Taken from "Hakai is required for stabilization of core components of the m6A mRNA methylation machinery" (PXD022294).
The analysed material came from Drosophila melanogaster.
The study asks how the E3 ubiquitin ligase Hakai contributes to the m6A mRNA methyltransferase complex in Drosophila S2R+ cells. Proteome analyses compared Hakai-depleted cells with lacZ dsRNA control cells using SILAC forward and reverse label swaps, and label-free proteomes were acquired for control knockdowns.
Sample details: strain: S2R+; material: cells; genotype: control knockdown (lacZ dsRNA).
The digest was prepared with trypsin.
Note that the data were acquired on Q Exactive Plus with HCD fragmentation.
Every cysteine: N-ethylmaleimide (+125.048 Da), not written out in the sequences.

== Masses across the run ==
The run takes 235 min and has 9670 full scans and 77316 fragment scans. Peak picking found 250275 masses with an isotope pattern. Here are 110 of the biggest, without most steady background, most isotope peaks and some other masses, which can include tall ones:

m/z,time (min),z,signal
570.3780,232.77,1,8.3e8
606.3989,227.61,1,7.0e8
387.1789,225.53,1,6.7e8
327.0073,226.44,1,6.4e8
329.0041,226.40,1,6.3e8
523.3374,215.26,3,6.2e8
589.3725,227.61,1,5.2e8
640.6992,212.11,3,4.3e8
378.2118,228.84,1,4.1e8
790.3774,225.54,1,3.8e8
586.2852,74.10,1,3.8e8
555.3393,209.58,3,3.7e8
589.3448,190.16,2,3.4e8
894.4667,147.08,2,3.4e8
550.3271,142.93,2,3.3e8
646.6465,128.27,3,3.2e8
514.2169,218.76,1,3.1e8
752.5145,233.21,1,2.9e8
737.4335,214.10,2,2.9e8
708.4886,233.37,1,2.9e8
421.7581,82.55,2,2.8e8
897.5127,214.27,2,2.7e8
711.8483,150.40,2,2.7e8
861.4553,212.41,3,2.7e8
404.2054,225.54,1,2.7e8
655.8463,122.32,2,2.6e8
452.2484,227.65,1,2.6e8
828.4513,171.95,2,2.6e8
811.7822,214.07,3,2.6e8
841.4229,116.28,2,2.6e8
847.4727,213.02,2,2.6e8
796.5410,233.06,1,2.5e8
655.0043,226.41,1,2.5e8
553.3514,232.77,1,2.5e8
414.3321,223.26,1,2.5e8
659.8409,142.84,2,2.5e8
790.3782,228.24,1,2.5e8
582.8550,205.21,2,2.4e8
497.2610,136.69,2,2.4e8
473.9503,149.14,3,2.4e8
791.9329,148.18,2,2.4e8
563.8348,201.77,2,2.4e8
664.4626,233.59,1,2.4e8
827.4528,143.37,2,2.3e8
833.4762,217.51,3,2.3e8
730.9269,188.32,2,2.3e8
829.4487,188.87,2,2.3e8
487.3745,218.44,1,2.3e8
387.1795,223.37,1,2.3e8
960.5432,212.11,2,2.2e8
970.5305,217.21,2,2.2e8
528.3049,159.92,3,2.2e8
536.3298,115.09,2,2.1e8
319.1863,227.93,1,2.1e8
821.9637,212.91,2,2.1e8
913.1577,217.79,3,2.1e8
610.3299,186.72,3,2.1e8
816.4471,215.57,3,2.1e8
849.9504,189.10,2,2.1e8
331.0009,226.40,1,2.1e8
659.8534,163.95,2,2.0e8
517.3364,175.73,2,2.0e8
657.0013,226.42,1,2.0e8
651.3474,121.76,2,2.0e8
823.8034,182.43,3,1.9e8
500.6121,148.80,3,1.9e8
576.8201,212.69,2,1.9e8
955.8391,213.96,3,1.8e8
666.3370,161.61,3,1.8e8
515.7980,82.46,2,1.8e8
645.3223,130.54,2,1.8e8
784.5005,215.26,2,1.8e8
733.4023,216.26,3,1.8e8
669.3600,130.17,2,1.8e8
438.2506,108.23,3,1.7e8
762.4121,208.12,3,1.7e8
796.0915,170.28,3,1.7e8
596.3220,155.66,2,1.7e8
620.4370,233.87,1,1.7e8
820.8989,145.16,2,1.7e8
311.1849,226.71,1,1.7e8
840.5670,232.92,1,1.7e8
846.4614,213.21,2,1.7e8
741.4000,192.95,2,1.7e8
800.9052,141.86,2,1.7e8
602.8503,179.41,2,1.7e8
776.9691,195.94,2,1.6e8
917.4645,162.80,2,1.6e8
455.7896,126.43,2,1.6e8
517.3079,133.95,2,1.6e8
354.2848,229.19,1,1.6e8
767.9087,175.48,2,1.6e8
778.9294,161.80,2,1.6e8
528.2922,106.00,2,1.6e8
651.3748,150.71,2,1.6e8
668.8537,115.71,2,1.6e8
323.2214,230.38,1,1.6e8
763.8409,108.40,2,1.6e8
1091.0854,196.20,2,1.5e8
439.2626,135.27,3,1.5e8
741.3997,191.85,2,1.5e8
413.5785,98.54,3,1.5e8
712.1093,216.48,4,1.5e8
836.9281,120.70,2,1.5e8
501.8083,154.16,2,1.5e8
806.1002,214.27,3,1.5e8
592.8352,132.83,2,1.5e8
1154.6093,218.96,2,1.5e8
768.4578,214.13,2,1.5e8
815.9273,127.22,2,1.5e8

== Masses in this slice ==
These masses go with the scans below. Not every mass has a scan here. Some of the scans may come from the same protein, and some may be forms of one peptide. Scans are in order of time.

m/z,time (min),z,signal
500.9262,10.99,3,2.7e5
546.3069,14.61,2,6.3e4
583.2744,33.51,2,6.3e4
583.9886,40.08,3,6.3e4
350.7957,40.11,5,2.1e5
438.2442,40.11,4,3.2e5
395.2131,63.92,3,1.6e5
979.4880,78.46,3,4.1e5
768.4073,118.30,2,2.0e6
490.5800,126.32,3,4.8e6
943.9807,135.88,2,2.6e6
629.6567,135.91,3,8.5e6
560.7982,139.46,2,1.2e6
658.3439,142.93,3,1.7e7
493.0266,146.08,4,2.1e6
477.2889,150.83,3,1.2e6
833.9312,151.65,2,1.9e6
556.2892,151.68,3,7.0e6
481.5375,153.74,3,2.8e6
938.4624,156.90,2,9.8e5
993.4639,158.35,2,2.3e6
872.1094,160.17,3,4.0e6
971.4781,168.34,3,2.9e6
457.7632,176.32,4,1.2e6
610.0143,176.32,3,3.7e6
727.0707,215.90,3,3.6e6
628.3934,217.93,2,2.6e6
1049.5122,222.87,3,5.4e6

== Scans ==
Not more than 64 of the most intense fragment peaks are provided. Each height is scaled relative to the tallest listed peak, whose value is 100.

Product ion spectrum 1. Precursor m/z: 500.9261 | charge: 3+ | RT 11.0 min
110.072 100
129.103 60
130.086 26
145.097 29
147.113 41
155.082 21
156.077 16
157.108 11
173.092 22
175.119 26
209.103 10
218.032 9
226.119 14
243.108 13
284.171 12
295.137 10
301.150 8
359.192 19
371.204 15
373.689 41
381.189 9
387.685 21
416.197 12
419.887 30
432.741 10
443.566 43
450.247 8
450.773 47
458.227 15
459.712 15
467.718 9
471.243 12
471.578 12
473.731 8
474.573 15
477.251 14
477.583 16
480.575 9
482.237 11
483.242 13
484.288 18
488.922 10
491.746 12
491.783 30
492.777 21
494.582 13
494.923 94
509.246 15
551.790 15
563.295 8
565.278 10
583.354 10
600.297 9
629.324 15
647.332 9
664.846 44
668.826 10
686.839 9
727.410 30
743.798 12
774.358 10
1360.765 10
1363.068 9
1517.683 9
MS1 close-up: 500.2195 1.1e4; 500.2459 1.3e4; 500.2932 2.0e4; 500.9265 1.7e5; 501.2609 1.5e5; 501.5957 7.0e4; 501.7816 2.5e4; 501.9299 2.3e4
Putative peptide: ATAHQQHGSVISHK
Conf.: 99%
Other candidates: none close
Protein: Uncoordinated 115a, isoform B (Unc-115a, E1JIH3)
Fragment matches: 110.07: H immonium | 129.10: y1-H2O | 130.09: y1-NH3 | 145.10: a2 | 147.11: y1 | 155.08: b2-H2O | 173.09: b2 | 209.10: internal AH | 226.12: b3-H2O | 284.17: y2 | 371.20: y3 | 381.19: b4 | 387.69: b7++ | 416.20: b8++ | 419.89: y11+++ | 432.74: y8++ | 443.57: y12+++ | 459.71: b9++ | 477.25: y13+++ | 477.58: y13+++ iso1 | 484.29: y4 | 494.92: p-H2O+++ | 509.25: b5 | 551.79: y10-H2O++ | 583.35: y5 | 600.30: b12-H2O++ | 629.32: y11++ | 664.85: y12++ | 668.83: b13-H2O++ | 727.41: y7 | 774.36: b7

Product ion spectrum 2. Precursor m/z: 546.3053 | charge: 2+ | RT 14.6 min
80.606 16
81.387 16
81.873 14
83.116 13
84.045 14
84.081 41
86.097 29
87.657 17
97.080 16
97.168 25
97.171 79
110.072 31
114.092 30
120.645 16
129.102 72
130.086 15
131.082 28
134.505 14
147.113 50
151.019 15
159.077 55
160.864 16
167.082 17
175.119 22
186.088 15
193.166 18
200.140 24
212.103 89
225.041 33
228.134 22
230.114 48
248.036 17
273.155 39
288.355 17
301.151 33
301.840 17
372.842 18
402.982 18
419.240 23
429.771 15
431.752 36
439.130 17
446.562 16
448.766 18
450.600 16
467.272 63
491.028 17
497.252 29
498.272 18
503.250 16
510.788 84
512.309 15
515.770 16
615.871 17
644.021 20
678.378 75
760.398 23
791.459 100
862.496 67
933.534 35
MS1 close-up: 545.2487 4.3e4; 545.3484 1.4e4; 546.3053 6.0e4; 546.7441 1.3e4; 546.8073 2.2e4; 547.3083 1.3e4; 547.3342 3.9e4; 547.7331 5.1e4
Putative peptide: ASAALSNTTKK
Conf.: 99%
Other candidates: none close
Protein: Small ovary, isoform A (sov, Q9W3W6)
Fragment matches: 84.08: K-NH3 immonium | 86.10: L/I immonium | 129.10: y1-H2O | 130.09: y1-NH3 | 131.08: a2 | 147.11: y1 | 159.08: b2 | 212.10: b3-H2O | 230.11: b3 | 273.16: a4 | 301.15: b4 | 431.75: y8++ | 467.27: y9++ | 510.79: y10++ | 678.38: y6 | 791.46: y7 | 862.50: y8 | 933.53: y9

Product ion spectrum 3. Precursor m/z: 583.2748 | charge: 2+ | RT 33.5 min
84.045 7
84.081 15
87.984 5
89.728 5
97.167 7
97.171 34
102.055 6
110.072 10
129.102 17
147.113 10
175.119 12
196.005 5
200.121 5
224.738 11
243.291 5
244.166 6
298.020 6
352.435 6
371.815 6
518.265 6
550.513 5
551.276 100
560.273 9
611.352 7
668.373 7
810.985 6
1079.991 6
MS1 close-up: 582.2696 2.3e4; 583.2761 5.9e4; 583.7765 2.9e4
Putative peptide: not identified

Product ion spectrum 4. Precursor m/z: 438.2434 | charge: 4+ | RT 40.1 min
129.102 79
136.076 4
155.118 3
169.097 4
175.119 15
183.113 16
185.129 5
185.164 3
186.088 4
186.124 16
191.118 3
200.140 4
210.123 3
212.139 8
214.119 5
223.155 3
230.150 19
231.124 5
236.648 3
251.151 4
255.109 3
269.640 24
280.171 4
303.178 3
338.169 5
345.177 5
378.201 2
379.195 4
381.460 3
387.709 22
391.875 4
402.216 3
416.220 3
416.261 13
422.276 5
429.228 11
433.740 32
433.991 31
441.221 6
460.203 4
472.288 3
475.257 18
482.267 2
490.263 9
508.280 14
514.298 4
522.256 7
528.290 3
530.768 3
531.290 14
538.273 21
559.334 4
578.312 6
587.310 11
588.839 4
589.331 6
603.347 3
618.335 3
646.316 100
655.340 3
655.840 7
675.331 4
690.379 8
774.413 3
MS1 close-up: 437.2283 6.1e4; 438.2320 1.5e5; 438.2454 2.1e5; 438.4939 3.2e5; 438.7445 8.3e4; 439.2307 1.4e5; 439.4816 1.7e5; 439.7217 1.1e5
Putative peptide: QVVLHIQEKHPHER
Conf.: 99%
Other candidates: none close
Protein: Small ovary, isoform A (sov, Q9W3W6)
Fragment matches: 175.12: y1 | 200.14: a2 | 210.12: b2-H2O | 269.64: y4++ | 280.17: b5-H2O++ | 338.17: y5++ | 381.46: y12++++ | 391.88: y9+++ | 402.22: y6++ | 422.28: b4-H2O | 433.74: p-H2O++++ | 433.99: p-NH3++++ | 441.22: y3 | 475.26: y11+++ | 508.28: y12+++ | 522.26: y8-NH3++ | 530.77: y8++ | 538.27: y4 | 559.33: b5-H2O | 587.31: y9++ | 655.84: y10++ | 675.33: y5

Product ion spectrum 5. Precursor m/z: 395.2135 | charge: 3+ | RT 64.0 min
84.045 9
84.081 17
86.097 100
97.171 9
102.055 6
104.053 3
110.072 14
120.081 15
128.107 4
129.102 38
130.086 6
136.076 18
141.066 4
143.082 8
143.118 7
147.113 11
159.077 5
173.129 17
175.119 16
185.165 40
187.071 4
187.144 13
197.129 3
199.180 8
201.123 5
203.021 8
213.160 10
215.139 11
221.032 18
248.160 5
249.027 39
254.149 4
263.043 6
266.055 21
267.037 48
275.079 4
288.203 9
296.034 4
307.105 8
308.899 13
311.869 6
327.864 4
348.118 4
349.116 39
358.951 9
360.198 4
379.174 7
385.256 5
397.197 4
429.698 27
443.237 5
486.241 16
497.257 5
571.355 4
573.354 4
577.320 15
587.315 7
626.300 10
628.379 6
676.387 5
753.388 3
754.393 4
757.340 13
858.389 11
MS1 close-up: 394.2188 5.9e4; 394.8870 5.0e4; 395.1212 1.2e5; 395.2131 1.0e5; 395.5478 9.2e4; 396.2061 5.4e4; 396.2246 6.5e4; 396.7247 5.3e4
Putative peptide: VIITMEHNAR
Conf.: 99%
Other candidates: none close
Protein: Succinyl-CoA:3-ketoacid-coenzyme A transferase, mitochondrial (Scot, Q9W058)
Fragment matches: 84.05: E-H2O immonium | 86.10: L/I immonium | 102.06: E immonium | 104.05: M immonium | 110.07: H immonium | 175.12: y1 | 185.17: a2 | 213.16: b2 | 360.20: y3 | 379.17: y6++ | 429.70: y7++ | 486.24: y8++ | 497.26: y4 | 626.30: y5 | 757.34: y6 | 858.39: y7

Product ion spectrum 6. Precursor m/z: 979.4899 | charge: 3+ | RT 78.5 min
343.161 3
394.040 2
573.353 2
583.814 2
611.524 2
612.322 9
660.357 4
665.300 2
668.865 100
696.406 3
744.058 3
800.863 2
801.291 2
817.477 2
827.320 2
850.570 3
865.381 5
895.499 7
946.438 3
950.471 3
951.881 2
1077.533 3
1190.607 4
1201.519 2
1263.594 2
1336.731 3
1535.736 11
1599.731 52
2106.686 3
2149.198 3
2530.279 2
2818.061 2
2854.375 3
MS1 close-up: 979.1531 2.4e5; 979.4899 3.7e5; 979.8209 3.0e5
Putative peptide: none found

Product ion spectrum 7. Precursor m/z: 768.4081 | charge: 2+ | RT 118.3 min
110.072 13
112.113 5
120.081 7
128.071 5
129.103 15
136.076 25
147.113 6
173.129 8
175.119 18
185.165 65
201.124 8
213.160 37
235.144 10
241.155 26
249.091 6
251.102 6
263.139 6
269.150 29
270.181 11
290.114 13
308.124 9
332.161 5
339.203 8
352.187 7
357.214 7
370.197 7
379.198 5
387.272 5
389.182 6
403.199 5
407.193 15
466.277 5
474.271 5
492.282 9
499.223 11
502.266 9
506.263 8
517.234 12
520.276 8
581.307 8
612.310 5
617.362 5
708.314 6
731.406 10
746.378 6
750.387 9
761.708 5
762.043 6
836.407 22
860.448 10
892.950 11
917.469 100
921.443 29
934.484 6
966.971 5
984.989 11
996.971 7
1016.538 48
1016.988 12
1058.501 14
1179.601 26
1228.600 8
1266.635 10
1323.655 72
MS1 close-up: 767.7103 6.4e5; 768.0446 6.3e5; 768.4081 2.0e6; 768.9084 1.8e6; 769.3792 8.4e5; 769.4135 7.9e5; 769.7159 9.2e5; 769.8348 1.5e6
Putative peptide: VIGSYVGENTELVR
Conf.: 99%
Other candidates: none close
Protein: Succinyl-CoA:3-ketoacid-coenzyme A transferase, mitochondrial (Scot, Q9W058)
Fragment matches: 136.08: Y immonium | 175.12: y1 | 185.17: a2 | 213.16: b2 | 235.14: internal YV-CO | 251.10: internal SY | 263.14: internal YV | 270.18: b3 | 290.11: internal GSY-H2O | 308.12: internal GSY | 339.20: b4-H2O | 357.21: b4 | 387.27: y3 | 407.19: internal GSYV | 492.28: a5 | 502.27: b5-H2O | 520.28: b5 | 617.36: y5 | 731.41: y6 | 860.45: y7 | 917.47: y8 | 1016.54: y9 | 1179.60: y10 | 1266.64: y11 | 1323.66: y12

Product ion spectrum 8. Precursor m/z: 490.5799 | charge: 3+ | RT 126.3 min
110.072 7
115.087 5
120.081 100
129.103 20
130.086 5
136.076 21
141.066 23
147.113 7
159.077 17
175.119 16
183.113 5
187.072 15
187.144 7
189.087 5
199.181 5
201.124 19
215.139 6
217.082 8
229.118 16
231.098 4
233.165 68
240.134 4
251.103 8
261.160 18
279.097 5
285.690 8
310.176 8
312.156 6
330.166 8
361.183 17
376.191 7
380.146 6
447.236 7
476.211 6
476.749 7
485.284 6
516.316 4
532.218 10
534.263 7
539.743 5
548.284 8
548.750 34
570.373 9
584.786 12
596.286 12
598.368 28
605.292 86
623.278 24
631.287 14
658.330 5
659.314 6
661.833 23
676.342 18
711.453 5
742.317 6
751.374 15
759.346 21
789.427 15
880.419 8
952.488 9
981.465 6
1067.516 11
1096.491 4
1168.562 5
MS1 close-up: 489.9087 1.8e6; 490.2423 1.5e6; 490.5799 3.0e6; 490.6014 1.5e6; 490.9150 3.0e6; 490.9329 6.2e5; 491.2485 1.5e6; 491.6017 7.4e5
Putative peptide: FLLDTEKFDGER
Conf.: 99%
Other candidates: none close
Protein: FHIP family protein CG3558 (CG3558, Q9VQK0)
Fragment matches: 120.08: F immonium | 159.08: internal GE-CO | 175.12: y1 | 187.07: internal GE | 189.09: internal DT-CO | 201.12: internal LD-CO | 217.08: internal DT | 229.12: internal LD | 231.10: internal TE | 233.17: a2 | 261.16: b2 | 312.16: internal LDT-H2O | 330.17: internal LDT | 361.18: y3 | 376.19: y6++ | 476.21: y4 | 539.74: y9-H2O++ | 548.75: y9++ | 596.29: y10-H2O++ | 605.29: y10++ | 623.28: y5 | 661.83: y11++ | 751.37: y6 | 880.42: y7 | 981.47: y8 | 1096.49: y9
Looks chimeric with: IRTNLLQVCER (3+, m/z 490.60): 485.28: b4 | 532.22: y3 | 598.37: b5 | 631.29: y4 | 711.45: b6 | 759.35: y5

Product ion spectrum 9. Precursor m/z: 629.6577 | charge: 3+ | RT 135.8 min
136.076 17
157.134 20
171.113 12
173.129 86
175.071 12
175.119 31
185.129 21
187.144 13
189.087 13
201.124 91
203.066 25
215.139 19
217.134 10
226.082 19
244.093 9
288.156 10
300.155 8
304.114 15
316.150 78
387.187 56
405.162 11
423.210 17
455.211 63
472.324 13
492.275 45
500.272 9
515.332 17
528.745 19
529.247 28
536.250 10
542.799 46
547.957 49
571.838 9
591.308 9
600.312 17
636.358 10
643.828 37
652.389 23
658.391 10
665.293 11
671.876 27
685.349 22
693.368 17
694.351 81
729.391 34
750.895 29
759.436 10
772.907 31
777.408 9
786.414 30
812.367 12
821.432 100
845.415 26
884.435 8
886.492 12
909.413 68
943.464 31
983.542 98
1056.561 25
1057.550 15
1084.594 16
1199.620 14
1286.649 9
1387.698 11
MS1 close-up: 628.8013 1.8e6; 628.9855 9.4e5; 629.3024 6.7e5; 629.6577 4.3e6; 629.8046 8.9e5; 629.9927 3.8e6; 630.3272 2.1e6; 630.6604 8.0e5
Putative peptide: SDIAITSDTPSFHQVLR
Conf.: 99%
Other candidates: none close
Protein: FHIP family protein CG3558 (CG3558, Q9VQK0)
Fragment matches: 157.13: internal IA-CO | 175.07: a2 | 175.12: y1 | 185.13: internal IA | 187.14: internal IT-CO | 189.09: internal TS | 203.07: b2 | 215.14: internal IT | 288.16: a3 | 300.16: internal DIA | 304.11: internal TSD | 316.15: b3 | 387.19: b4 | 405.16: internal TSDT | 492.28: y8++ | 500.27: b5 | 515.33: y4 | 542.80: y9++ | 591.31: y10-H2O++ | 600.31: y10++ | 643.83: y11++ | 652.39: y5 | 685.35: y12-H2O++ | 694.35: y12++ | 750.90: y13++ | 777.41: y14-H2O++ | 786.41: y14++ | 886.49: y7 | 983.54: y8 | 1084.59: y9 | 1199.62: y10 | 1286.65: y11 | 1387.70: y12
Looks chimeric with: SLFPFEGQGM[Oxidation]K (2+, m/z 628.80): 201.12: b2 | 536.25: y5 | 665.29: y6 | 812.37: y7 | 909.41: y8

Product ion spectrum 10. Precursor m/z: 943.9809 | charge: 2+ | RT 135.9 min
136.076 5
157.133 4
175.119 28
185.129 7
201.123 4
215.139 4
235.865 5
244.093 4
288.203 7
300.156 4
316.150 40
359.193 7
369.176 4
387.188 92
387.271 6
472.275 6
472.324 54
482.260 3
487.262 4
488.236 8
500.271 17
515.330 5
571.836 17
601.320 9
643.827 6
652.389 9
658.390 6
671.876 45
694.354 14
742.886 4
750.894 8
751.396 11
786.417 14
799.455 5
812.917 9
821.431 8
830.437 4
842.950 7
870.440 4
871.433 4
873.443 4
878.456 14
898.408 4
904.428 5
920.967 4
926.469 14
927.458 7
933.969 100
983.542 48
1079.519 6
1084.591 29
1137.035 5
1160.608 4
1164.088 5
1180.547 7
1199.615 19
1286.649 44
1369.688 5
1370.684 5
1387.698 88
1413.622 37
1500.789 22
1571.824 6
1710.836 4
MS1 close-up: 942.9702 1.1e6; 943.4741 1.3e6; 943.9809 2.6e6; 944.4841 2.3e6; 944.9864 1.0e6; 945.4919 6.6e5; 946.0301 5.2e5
Same neutral mass as scan 9, at another charge and at about the same time. The peaks in common include scan 9's y9, y10, y11, y11++, y12, y12++, y13++ and y14++.
Putative peptide: SDIAITSDTPSFHQVLR
Conf.: 99%
Other candidates: none close
Protein: FHIP family protein CG3558 (CG3558, Q9VQK0)
Fragment matches: 157.13: internal IA-CO | 175.12: y1 | 185.13: internal IA | 215.14: internal IT | 288.20: y2 | 300.16: internal DIA | 316.15: b3 | 359.19: a4 | 369.18: b4-H2O | 387.19: b4 | 387.27: y3 | 472.28: a5 | 482.26: b5-H2O | 500.27: b5 | 515.33: y4 | 601.32: b6 | 643.83: y11++ | 652.39: y5 | 694.35: y12++ | 750.89: y13++ | 751.40: y13++ iso1 | 786.42: y14++ | 799.46: y6 | 842.95: y15++ | 904.43: b9 | 983.54: y8 | 1084.59: y9 | 1199.62: y10 | 1286.65: y11 | 1369.69: y12-H2O | 1370.68: y12-H2O iso1 | 1387.70: y12 | 1500.79: y13 | 1571.82: y14

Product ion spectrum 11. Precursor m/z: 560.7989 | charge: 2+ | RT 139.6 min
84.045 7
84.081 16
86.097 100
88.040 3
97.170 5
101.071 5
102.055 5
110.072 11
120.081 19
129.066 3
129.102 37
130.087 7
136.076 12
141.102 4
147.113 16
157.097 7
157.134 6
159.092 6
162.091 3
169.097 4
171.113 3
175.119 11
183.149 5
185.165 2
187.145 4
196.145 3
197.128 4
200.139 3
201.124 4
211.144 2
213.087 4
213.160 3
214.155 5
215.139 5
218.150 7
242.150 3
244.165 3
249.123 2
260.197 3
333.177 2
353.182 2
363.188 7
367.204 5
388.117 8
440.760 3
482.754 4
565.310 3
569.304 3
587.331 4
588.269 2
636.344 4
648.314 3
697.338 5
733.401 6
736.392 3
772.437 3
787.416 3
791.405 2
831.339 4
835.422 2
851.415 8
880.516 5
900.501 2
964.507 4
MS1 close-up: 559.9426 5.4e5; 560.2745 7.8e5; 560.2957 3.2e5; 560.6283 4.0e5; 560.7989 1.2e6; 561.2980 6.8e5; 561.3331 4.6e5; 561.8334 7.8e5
Putative peptide: GVIDM[Oxidation]IISEK
Conf.: 99%
Other candidates: none close
Protein: Succinyl-CoA:3-ketoacid-coenzyme A transferase, mitochondrial (Scot, Q9W058)
Fragment matches: 84.05: E-H2O immonium | 84.08: K-NH3 immonium | 86.10: L/I immonium | 88.04: D immonium | 102.06: E immonium | 129.10: a2 | 130.09: y1-NH3 | 147.11: y1 | 157.10: b2 | 185.17: internal VI-CO | 201.12: internal IS | 213.16: internal VI | 363.19: y3 | 482.75: y8++ | 736.39: y6 | 787.42: y7-CH4SO | 851.42: y7 | 900.50: y8-CH4SO | 964.51: y8

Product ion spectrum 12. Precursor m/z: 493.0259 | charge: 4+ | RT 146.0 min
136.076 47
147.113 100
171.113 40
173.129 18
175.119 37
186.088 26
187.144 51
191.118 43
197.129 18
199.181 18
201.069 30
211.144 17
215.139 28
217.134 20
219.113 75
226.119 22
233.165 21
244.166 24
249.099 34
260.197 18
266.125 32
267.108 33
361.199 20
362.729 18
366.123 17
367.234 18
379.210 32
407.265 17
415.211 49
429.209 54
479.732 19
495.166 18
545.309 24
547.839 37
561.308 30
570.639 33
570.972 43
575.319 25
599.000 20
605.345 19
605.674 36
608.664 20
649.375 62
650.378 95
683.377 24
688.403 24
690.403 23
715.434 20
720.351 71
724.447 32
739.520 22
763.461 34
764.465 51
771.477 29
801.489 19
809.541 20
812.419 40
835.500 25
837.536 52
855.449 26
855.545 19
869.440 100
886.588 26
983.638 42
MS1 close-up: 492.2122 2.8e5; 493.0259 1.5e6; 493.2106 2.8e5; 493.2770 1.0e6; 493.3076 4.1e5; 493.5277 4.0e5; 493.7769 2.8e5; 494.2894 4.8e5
Putative peptide: HQLLCHEPFLRPLLK
Conf.: 99%
Other candidates: none close
Protein: FHIP family protein CG3558 (CG3558, Q9VQK0)
Fragment matches: 147.11: y1 | 187.14: y3++ | 249.10: b2-NH3 | 260.20: y2 | 266.13: b2 | 361.20: b3-H2O | 379.21: b3 | 429.21: b6++ | 495.17: internal CHE | 547.84: y9-H2O++ | 570.64: b13+++ | 570.97: b13+++ iso1 | 720.35: b5 | 724.45: internal PFLRPL | 739.52: y6 | 855.45: b13++ | 886.59: y7 | 983.64: y8

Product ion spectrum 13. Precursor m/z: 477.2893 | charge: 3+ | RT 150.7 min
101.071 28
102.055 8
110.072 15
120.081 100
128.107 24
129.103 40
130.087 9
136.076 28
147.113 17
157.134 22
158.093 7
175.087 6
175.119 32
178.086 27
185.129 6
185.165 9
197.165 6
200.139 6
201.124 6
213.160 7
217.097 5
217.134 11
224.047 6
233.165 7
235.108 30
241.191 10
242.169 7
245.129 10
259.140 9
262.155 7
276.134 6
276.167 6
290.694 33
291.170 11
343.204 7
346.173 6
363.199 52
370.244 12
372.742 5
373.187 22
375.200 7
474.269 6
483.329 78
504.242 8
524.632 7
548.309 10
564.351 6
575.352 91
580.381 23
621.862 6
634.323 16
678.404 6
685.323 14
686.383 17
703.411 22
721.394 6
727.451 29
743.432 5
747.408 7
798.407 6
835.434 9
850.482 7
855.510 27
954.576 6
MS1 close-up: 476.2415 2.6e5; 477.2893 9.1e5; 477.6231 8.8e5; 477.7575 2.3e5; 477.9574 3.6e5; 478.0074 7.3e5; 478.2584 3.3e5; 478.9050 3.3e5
Putative peptide: KQILPFQVLSTR
Conf.: 99%
Other candidates: none close
Protein: DNA ligase 1 (DNAlig1, Q9W1H4)
Fragment matches: 101.07: Q immonium | 120.08: b2-H2O++ | 158.09: y1-NH3 | 175.12: y1 | 185.17: internal VL-CO | 201.12: internal LS | 213.16: internal VL | 217.13: internal PF-CO | 233.17: b4-H2O++ | 242.17: b4++ | 245.13: internal PF | 259.14: y2-NH3 | 276.13: internal FQ | 276.17: y2 | 290.69: b5++ | 343.20: y6-H2O++ | 346.17: y3-NH3 | 363.20: y3 | 370.24: b3 | 373.19: internal PFQ | 474.27: y8++ | 483.33: b4 | 575.35: y5 | 580.38: b5 | 686.38: y6-NH3 | 703.41: y6 | 727.45: b6 | 850.48: y7 | 855.51: b7 | 954.58: b8

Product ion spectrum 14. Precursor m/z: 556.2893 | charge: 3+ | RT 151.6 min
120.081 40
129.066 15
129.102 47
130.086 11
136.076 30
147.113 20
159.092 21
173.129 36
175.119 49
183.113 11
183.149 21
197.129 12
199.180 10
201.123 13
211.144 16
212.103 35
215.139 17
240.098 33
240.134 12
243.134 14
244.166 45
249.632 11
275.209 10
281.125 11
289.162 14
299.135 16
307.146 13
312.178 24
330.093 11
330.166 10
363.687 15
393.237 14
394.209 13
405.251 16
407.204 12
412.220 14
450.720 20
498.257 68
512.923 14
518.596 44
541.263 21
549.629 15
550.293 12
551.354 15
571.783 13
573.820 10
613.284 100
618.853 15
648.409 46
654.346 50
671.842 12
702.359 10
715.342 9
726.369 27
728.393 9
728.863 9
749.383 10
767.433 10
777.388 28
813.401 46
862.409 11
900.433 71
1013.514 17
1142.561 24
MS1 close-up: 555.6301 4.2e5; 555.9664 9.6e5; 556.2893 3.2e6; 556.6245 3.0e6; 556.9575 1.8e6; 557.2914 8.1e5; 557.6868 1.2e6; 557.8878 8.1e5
Putative peptide: LPNSIEISSIDWHR
Conf.: 99%
Other candidates: none close
Protein: FHIP family protein CG3558 (CG3558, Q9VQK0)
Fragment matches: 159.09: W immonium | 173.13: internal SI-CO | 175.12: y1 | 183.11: internal SI-H2O | 183.15: a2 | 201.12: internal SI | 211.14: b2 | 212.10: internal PN | 215.14: internal IE-CO | 243.13: internal IE | 249.63: y3++ | 281.13: internal PNS-H2O | 299.14: internal PNS | 307.15: y4++ | 312.18: y2 | 330.17: internal SIE | 363.69: y5++ | 394.21: b4-H2O | 407.20: y6++ | 412.22: b4 | 450.72: y7++ | 498.26: y3 | 518.60: y13+++ | 541.26: internal PNSIE | 571.78: y9++ | 613.28: y4 | 654.35: b6 | 671.84: y11++ | 726.37: y5 | 728.86: y12++ | 767.43: b7 | 777.39: y13++ | 813.40: y6 | 900.43: y7 | 1013.51: y8 | 1142.56: y9

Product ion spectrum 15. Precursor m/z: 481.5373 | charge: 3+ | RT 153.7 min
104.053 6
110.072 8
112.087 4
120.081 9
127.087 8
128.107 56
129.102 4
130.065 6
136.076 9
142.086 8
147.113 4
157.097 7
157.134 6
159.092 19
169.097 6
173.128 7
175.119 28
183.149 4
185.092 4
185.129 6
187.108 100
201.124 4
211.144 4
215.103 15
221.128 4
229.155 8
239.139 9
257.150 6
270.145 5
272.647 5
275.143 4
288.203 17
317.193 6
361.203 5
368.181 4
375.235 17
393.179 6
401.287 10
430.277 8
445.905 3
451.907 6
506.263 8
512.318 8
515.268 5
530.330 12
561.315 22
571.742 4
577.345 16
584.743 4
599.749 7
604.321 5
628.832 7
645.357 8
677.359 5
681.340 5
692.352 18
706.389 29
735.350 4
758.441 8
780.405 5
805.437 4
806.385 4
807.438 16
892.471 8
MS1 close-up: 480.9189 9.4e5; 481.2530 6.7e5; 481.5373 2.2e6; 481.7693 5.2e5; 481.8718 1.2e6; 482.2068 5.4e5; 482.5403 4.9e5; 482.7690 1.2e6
Putative peptide: unassigned
Several fragments fit a peptide of similar m/z: SPNLHSLMWSIR (3+, m/z 480.92): 175.12: y1 | 185.09: b2 | 288.20: y2 | 375.24: y3 | 561.32: y4 | 692.35: y5 | 805.44: y6 | 892.47: y7

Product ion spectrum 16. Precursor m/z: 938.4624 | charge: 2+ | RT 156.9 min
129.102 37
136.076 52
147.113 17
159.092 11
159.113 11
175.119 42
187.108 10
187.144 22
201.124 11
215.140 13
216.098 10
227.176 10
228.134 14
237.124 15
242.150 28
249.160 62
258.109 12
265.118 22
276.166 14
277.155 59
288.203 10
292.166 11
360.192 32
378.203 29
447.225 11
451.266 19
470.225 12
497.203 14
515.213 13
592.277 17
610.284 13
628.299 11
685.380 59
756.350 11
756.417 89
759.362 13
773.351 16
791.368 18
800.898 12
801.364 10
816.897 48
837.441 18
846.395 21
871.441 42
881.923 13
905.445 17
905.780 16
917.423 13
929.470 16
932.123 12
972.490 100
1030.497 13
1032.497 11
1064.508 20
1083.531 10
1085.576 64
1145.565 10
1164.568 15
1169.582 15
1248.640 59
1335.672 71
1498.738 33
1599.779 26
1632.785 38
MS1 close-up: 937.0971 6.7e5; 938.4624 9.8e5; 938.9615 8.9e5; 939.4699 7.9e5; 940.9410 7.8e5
Putative peptide: IYTYSYLTDAPHYLR
Conf.: 90%
Other candidates: none close
Protein: Uncoordinated 115a, isoform B (Unc-115a, E1JIH3)
Fragment matches: 136.08: Y immonium | 175.12: y1 | 187.14: internal LT-CO | 215.14: internal LT | 237.12: internal YT-CO | 249.16: a2 | 265.12: internal YT | 277.16: b2 | 288.20: y2 | 360.19: b3-H2O | 378.20: b3 | 451.27: y3 | 515.21: internal YTYS | 610.28: b5-H2O | 628.30: b5 | 685.38: y5 | 756.42: y6 | 773.35: b6-H2O | 791.37: b6 | 871.44: y7 | 881.92: y14++ | 929.47: p-H2O++ | 972.49: y8 | 1085.58: y9 | 1248.64: y10 | 1335.67: y11 | 1498.74: y12 | 1599.78: y13

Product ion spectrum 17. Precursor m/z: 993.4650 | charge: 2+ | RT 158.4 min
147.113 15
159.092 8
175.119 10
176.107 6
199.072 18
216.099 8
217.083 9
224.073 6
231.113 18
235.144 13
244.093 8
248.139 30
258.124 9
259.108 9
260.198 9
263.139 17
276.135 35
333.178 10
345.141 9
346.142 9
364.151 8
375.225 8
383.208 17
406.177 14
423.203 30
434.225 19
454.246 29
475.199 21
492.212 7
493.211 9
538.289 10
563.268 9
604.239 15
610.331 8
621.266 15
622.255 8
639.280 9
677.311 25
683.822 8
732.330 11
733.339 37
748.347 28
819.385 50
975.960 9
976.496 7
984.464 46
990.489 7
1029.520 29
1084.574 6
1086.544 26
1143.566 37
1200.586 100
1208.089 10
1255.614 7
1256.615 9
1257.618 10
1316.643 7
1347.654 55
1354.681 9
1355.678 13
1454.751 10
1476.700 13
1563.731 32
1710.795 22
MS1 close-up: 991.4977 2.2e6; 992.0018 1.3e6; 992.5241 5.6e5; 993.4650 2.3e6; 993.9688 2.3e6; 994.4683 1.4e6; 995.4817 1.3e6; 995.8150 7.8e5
Putative peptide: QFFSEFGGGPIAANETGEK
Conf.: 99%
Other candidates: none close
Protein: FHIP family protein CG3558 (CG3558, Q9VQK0)
Fragment matches: 147.11: y1 | 199.07: internal SE-H2O | 216.10: internal NE-CO | 217.08: internal SE | 244.09: internal NE | 248.14: a2 | 258.12: b2-H2O | 259.11: b2-NH3 | 276.14: b2 | 333.18: y3 | 345.14: internal NET | 346.14: internal FSE-H2O | 364.15: internal FSE | 406.18: b3-NH3 | 423.20: b3 | 434.23: y4 | 493.21: b4-NH3 | 563.27: y5 | 621.27: b5-H2O | 622.26: b5-NH3 | 639.28: b5 | 677.31: y6 | 748.35: y7 | 819.39: y8 | 984.46: p-H2O++ | 1029.52: y10 | 1086.54: y11 | 1143.57: y12 | 1200.59: y13 | 1347.65: y14 | 1476.70: y15 | 1563.73: y16

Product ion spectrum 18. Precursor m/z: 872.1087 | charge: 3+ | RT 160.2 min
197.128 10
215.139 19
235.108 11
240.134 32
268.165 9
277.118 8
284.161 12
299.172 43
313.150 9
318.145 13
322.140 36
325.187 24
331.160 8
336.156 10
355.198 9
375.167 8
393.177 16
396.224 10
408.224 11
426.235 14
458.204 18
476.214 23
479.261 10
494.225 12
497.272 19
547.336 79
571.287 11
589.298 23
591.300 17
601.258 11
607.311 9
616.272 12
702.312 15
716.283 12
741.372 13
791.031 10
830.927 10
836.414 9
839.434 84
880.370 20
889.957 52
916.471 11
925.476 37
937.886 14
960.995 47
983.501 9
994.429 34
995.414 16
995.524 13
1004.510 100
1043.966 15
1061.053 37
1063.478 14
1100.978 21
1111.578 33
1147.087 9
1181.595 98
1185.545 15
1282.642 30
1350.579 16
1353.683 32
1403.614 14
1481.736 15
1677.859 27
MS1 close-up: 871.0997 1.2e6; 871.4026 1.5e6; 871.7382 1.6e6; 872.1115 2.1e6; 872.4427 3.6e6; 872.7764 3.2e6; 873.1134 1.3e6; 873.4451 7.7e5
Putative peptide: SAYATLSAATPVQATPTSAYDPFKR
Conf.: 99%
Other candidates: none close
Protein: FHIP family protein CG3558 (CG3558, Q9VQK0)
Fragment matches: 197.13: internal PV | 215.14: internal TL | 235.11: internal AY | 299.17: internal VQA | 318.15: internal YAT-H2O | 322.14: b3 | 325.19: internal PVQ | 331.16: internal SAAT | 336.16: internal YAT | 375.17: b4-H2O | 393.18: b4 | 396.22: internal PVQA | 426.24: internal TPVQ | 476.21: b5-H2O | 494.23: b5 | 497.27: internal PVQAT | 547.34: y4 | 589.30: b6-H2O | 591.30: y10++ | 607.31: b6 | 741.37: y13++ | 830.93: y15-NH3++ | 836.41: b9 | 839.43: y15++ | 889.96: y16++ | 916.47: y17-H2O++ | 925.48: y17++ | 961.00: y18++ | 983.50: y8 | 1004.51: y19++ | 1061.05: y20++ | 1111.58: y21++ | 1147.09: y22++ | 1181.60: y10 | 1282.64: y11 | 1353.68: y12 | 1481.74: y13 | 1677.86: y15

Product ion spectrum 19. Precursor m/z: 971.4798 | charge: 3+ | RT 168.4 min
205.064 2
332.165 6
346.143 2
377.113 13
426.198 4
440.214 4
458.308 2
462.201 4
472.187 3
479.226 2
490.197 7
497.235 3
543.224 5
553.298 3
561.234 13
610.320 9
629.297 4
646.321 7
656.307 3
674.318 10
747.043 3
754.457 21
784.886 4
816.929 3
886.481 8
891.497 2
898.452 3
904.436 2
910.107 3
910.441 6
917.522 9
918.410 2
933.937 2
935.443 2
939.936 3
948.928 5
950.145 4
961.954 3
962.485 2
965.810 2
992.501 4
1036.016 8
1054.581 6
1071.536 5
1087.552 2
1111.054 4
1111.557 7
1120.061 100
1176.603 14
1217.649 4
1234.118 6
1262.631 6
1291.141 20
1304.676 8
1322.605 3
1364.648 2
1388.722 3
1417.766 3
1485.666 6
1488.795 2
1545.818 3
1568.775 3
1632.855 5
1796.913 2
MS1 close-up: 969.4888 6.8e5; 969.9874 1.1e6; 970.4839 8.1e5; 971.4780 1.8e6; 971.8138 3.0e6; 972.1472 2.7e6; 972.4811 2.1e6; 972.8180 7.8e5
Putative peptide: ALM[Oxidation]GGDLPASSTYSGALSYHYPQAGLIR
Conf.: 99%
Other candidates: none close
Protein: Uncoordinated 115a, isoform B (Unc-115a, E1JIH3)
Fragment matches: 205.06: internal M[Oxidation]G | 332.17: b3 | 377.11: internal M[Oxidation]GGD | 458.31: y4 | 497.24: b6-CH4SO | 543.22: b6-H2O | 561.23: b6 | 610.32: b7-CH4SO | 646.32: a7 | 656.31: b7-H2O | 674.32: b7 | 754.46: y7 | 816.93: y15++ | 910.11: y26+++ | 910.44: y26+++ iso1 | 917.52: y8 | 950.15: p-CH4SO+++ | 965.81: p-NH3+++ | 992.50: y18++ | 1036.02: y19++ | 1054.58: y9 | 1071.54: y20++ | 1111.05: y21-H2O++ | 1111.56: y21-NH3++ | 1120.06: y21++ | 1176.60: y22++ | 1217.65: y10 | 1234.12: y23++ | 1262.63: y24++ | 1291.14: y25++ | 1304.68: y11 | 1364.65: y26++ | 1417.77: y12 | 1488.80: y13 | 1545.82: y14 | 1632.86: y15

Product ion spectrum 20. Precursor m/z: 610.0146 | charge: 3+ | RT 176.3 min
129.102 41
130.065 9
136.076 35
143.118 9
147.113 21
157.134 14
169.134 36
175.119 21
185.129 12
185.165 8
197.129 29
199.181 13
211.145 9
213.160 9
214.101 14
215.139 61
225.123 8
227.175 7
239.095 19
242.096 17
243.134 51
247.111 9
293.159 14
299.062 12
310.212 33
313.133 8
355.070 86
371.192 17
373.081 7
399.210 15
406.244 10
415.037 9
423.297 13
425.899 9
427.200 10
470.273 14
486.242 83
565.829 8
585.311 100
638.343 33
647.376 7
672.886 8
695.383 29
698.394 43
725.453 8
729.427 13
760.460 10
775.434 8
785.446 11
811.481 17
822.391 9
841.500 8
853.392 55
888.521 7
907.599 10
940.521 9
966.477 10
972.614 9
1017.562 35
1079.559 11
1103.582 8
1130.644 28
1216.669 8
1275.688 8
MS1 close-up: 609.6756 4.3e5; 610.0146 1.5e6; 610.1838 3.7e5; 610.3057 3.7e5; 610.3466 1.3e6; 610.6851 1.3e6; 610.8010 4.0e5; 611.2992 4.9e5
Putative peptide: LEQLKLYELLVSHSR
Conf.: 99%
Other candidates: none close
Protein: FHIP family protein CG3558 (CG3558, Q9VQK0)
Fragment matches: 136.08: Y immonium | 175.12: y1 | 185.17: internal LV-CO | 199.18: internal LL-CO | 213.16: internal LV | 215.14: a2 | 225.12: b2-H2O | 227.18: internal LL | 243.13: b2 | 293.16: y5++ | 371.19: b3 | 399.21: y3 | 406.24: y7++ | 486.24: y4 | 565.83: b9++ | 585.31: y5 | 672.89: y11++ | 698.39: y6 | 725.45: b6 | 729.43: y12++ | 775.43: b13-NH3++ | 811.48: y7 | 888.52: b7 | 940.52: y8 | 1017.56: b8 | 1103.58: y9 | 1130.64: b9 | 1216.67: y10

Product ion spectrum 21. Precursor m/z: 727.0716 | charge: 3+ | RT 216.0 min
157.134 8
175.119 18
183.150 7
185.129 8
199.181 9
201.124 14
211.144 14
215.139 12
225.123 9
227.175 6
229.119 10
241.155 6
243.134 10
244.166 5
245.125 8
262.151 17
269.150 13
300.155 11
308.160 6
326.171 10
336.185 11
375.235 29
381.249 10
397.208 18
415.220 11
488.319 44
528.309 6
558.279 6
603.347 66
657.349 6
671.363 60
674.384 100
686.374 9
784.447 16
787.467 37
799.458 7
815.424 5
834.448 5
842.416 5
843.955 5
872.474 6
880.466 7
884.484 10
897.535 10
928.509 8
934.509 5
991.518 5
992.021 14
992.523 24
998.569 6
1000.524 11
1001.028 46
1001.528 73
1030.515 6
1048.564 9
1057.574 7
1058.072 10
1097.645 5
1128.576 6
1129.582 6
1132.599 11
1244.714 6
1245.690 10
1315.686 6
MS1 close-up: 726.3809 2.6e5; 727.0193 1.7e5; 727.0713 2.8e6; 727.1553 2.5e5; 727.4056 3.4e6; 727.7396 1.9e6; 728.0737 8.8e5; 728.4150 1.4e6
Putative peptide: SGTTTNFIIFSLLIPYVHR
Conf.: 80%
Other candidates: another sequence or form (prob. 20%)
Protein: FHIP family protein CG3558 (CG3558, Q9VQK0), if the peptide is right
Fragment matches: 175.12: y1 | 336.19: y5++ | 671.36: y5 | 784.45: y6 | 897.54: y7 | 1097.65: y9 | 1244.71: y10

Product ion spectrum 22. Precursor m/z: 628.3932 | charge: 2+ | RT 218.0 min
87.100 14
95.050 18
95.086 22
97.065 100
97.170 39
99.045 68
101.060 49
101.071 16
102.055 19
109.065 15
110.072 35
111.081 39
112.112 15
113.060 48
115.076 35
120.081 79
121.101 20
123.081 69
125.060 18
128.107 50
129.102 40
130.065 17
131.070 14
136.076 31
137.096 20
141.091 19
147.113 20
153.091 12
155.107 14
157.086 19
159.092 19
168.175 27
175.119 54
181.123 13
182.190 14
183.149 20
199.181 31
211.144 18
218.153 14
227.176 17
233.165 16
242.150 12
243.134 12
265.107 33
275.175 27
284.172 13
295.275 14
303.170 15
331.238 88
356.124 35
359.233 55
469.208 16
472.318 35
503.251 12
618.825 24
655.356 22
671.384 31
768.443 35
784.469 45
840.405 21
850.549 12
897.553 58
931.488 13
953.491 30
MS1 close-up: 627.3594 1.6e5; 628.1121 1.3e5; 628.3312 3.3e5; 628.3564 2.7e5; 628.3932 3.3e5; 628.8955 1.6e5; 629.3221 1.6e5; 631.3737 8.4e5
Putative peptide: no confident match

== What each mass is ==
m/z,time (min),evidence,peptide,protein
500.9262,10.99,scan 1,ATAHQQHGSVISHK,Unc-115a
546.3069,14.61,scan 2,ASAALSNTTKK,sov
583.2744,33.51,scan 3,not assigned,-
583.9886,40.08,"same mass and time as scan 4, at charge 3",QVVLHIQEKHPHER,sov
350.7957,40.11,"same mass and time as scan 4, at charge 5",QVVLHIQEKHPHER,sov
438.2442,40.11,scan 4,QVVLHIQEKHPHER,sov
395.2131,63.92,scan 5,VIITMEHNAR,Scot
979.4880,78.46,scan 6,not assigned,-
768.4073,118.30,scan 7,VIGSYVGENTELVR,Scot
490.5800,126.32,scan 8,FLLDTEKFDGER,CG3558
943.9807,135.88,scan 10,SDIAITSDTPSFHQVLR,CG3558
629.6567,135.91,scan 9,SDIAITSDTPSFHQVLR,CG3558
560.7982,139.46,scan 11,GVIDM[Oxidation]IISEK,Scot
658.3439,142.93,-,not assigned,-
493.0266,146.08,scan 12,HQLLCHEPFLRPLLK,CG3558
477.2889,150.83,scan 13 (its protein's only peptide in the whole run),KQILPFQVLSTR,DNAlig1 (rests on one peptide)
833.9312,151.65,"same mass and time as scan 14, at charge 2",LPNSIEISSIDWHR,CG3558
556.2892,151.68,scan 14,LPNSIEISSIDWHR,CG3558
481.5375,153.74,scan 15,not assigned,-
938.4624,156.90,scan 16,IYTYSYLTDAPHYLR,Unc-115a
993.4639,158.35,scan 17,QFFSEFGGGPIAANETGEK,CG3558
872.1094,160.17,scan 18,SAYATLSAATPVQATPTSAYDPFKR,CG3558
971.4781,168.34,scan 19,ALM[Oxidation]GGDLPASSTYSGALSYHYPQAGLIR,Unc-115a
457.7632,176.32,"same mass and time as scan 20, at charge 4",LEQLKLYELLVSHSR,CG3558
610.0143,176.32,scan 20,LEQLKLYELLVSHSR,CG3558
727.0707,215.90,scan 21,SGTTTNFIIFSLLIPYVHR (uncertain),"CG3558, if the peptide is right"
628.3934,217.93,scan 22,not assigned,-
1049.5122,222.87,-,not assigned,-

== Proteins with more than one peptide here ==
- Scans 1, 16 and 19: 3 peptides of Uncoordinated 115a, isoform B (Unc-115a, E1JIH3). These scans cover residues 186-199, 411-425 and 739-766 of its 844 residues.
- Scans 2 and 4: 2 peptides of Small ovary, isoform A (sov, Q9W3W6). These scans cover residues 1645-1655 and 2838-2851 of its 3313 residues.
- Scans 5, 7 and 11: 3 peptides of Succinyl-CoA:3-ketoacid-coenzyme A transferase, mitochondrial (Scot, Q9W058). These scans cover residues 105-118, 433-442 and 460-469 of its 516 residues.
- Scans 8, 9, 10, 12, 14, 17, 18 and 20: 7 peptides of FHIP family protein CG3558 (CG3558, Q9VQK0). These scans cover residues 130-159, 288-301, 389-400, 581-599, 737-753 and 820-844 of its 1041 residues. Scan 21 may belong here too.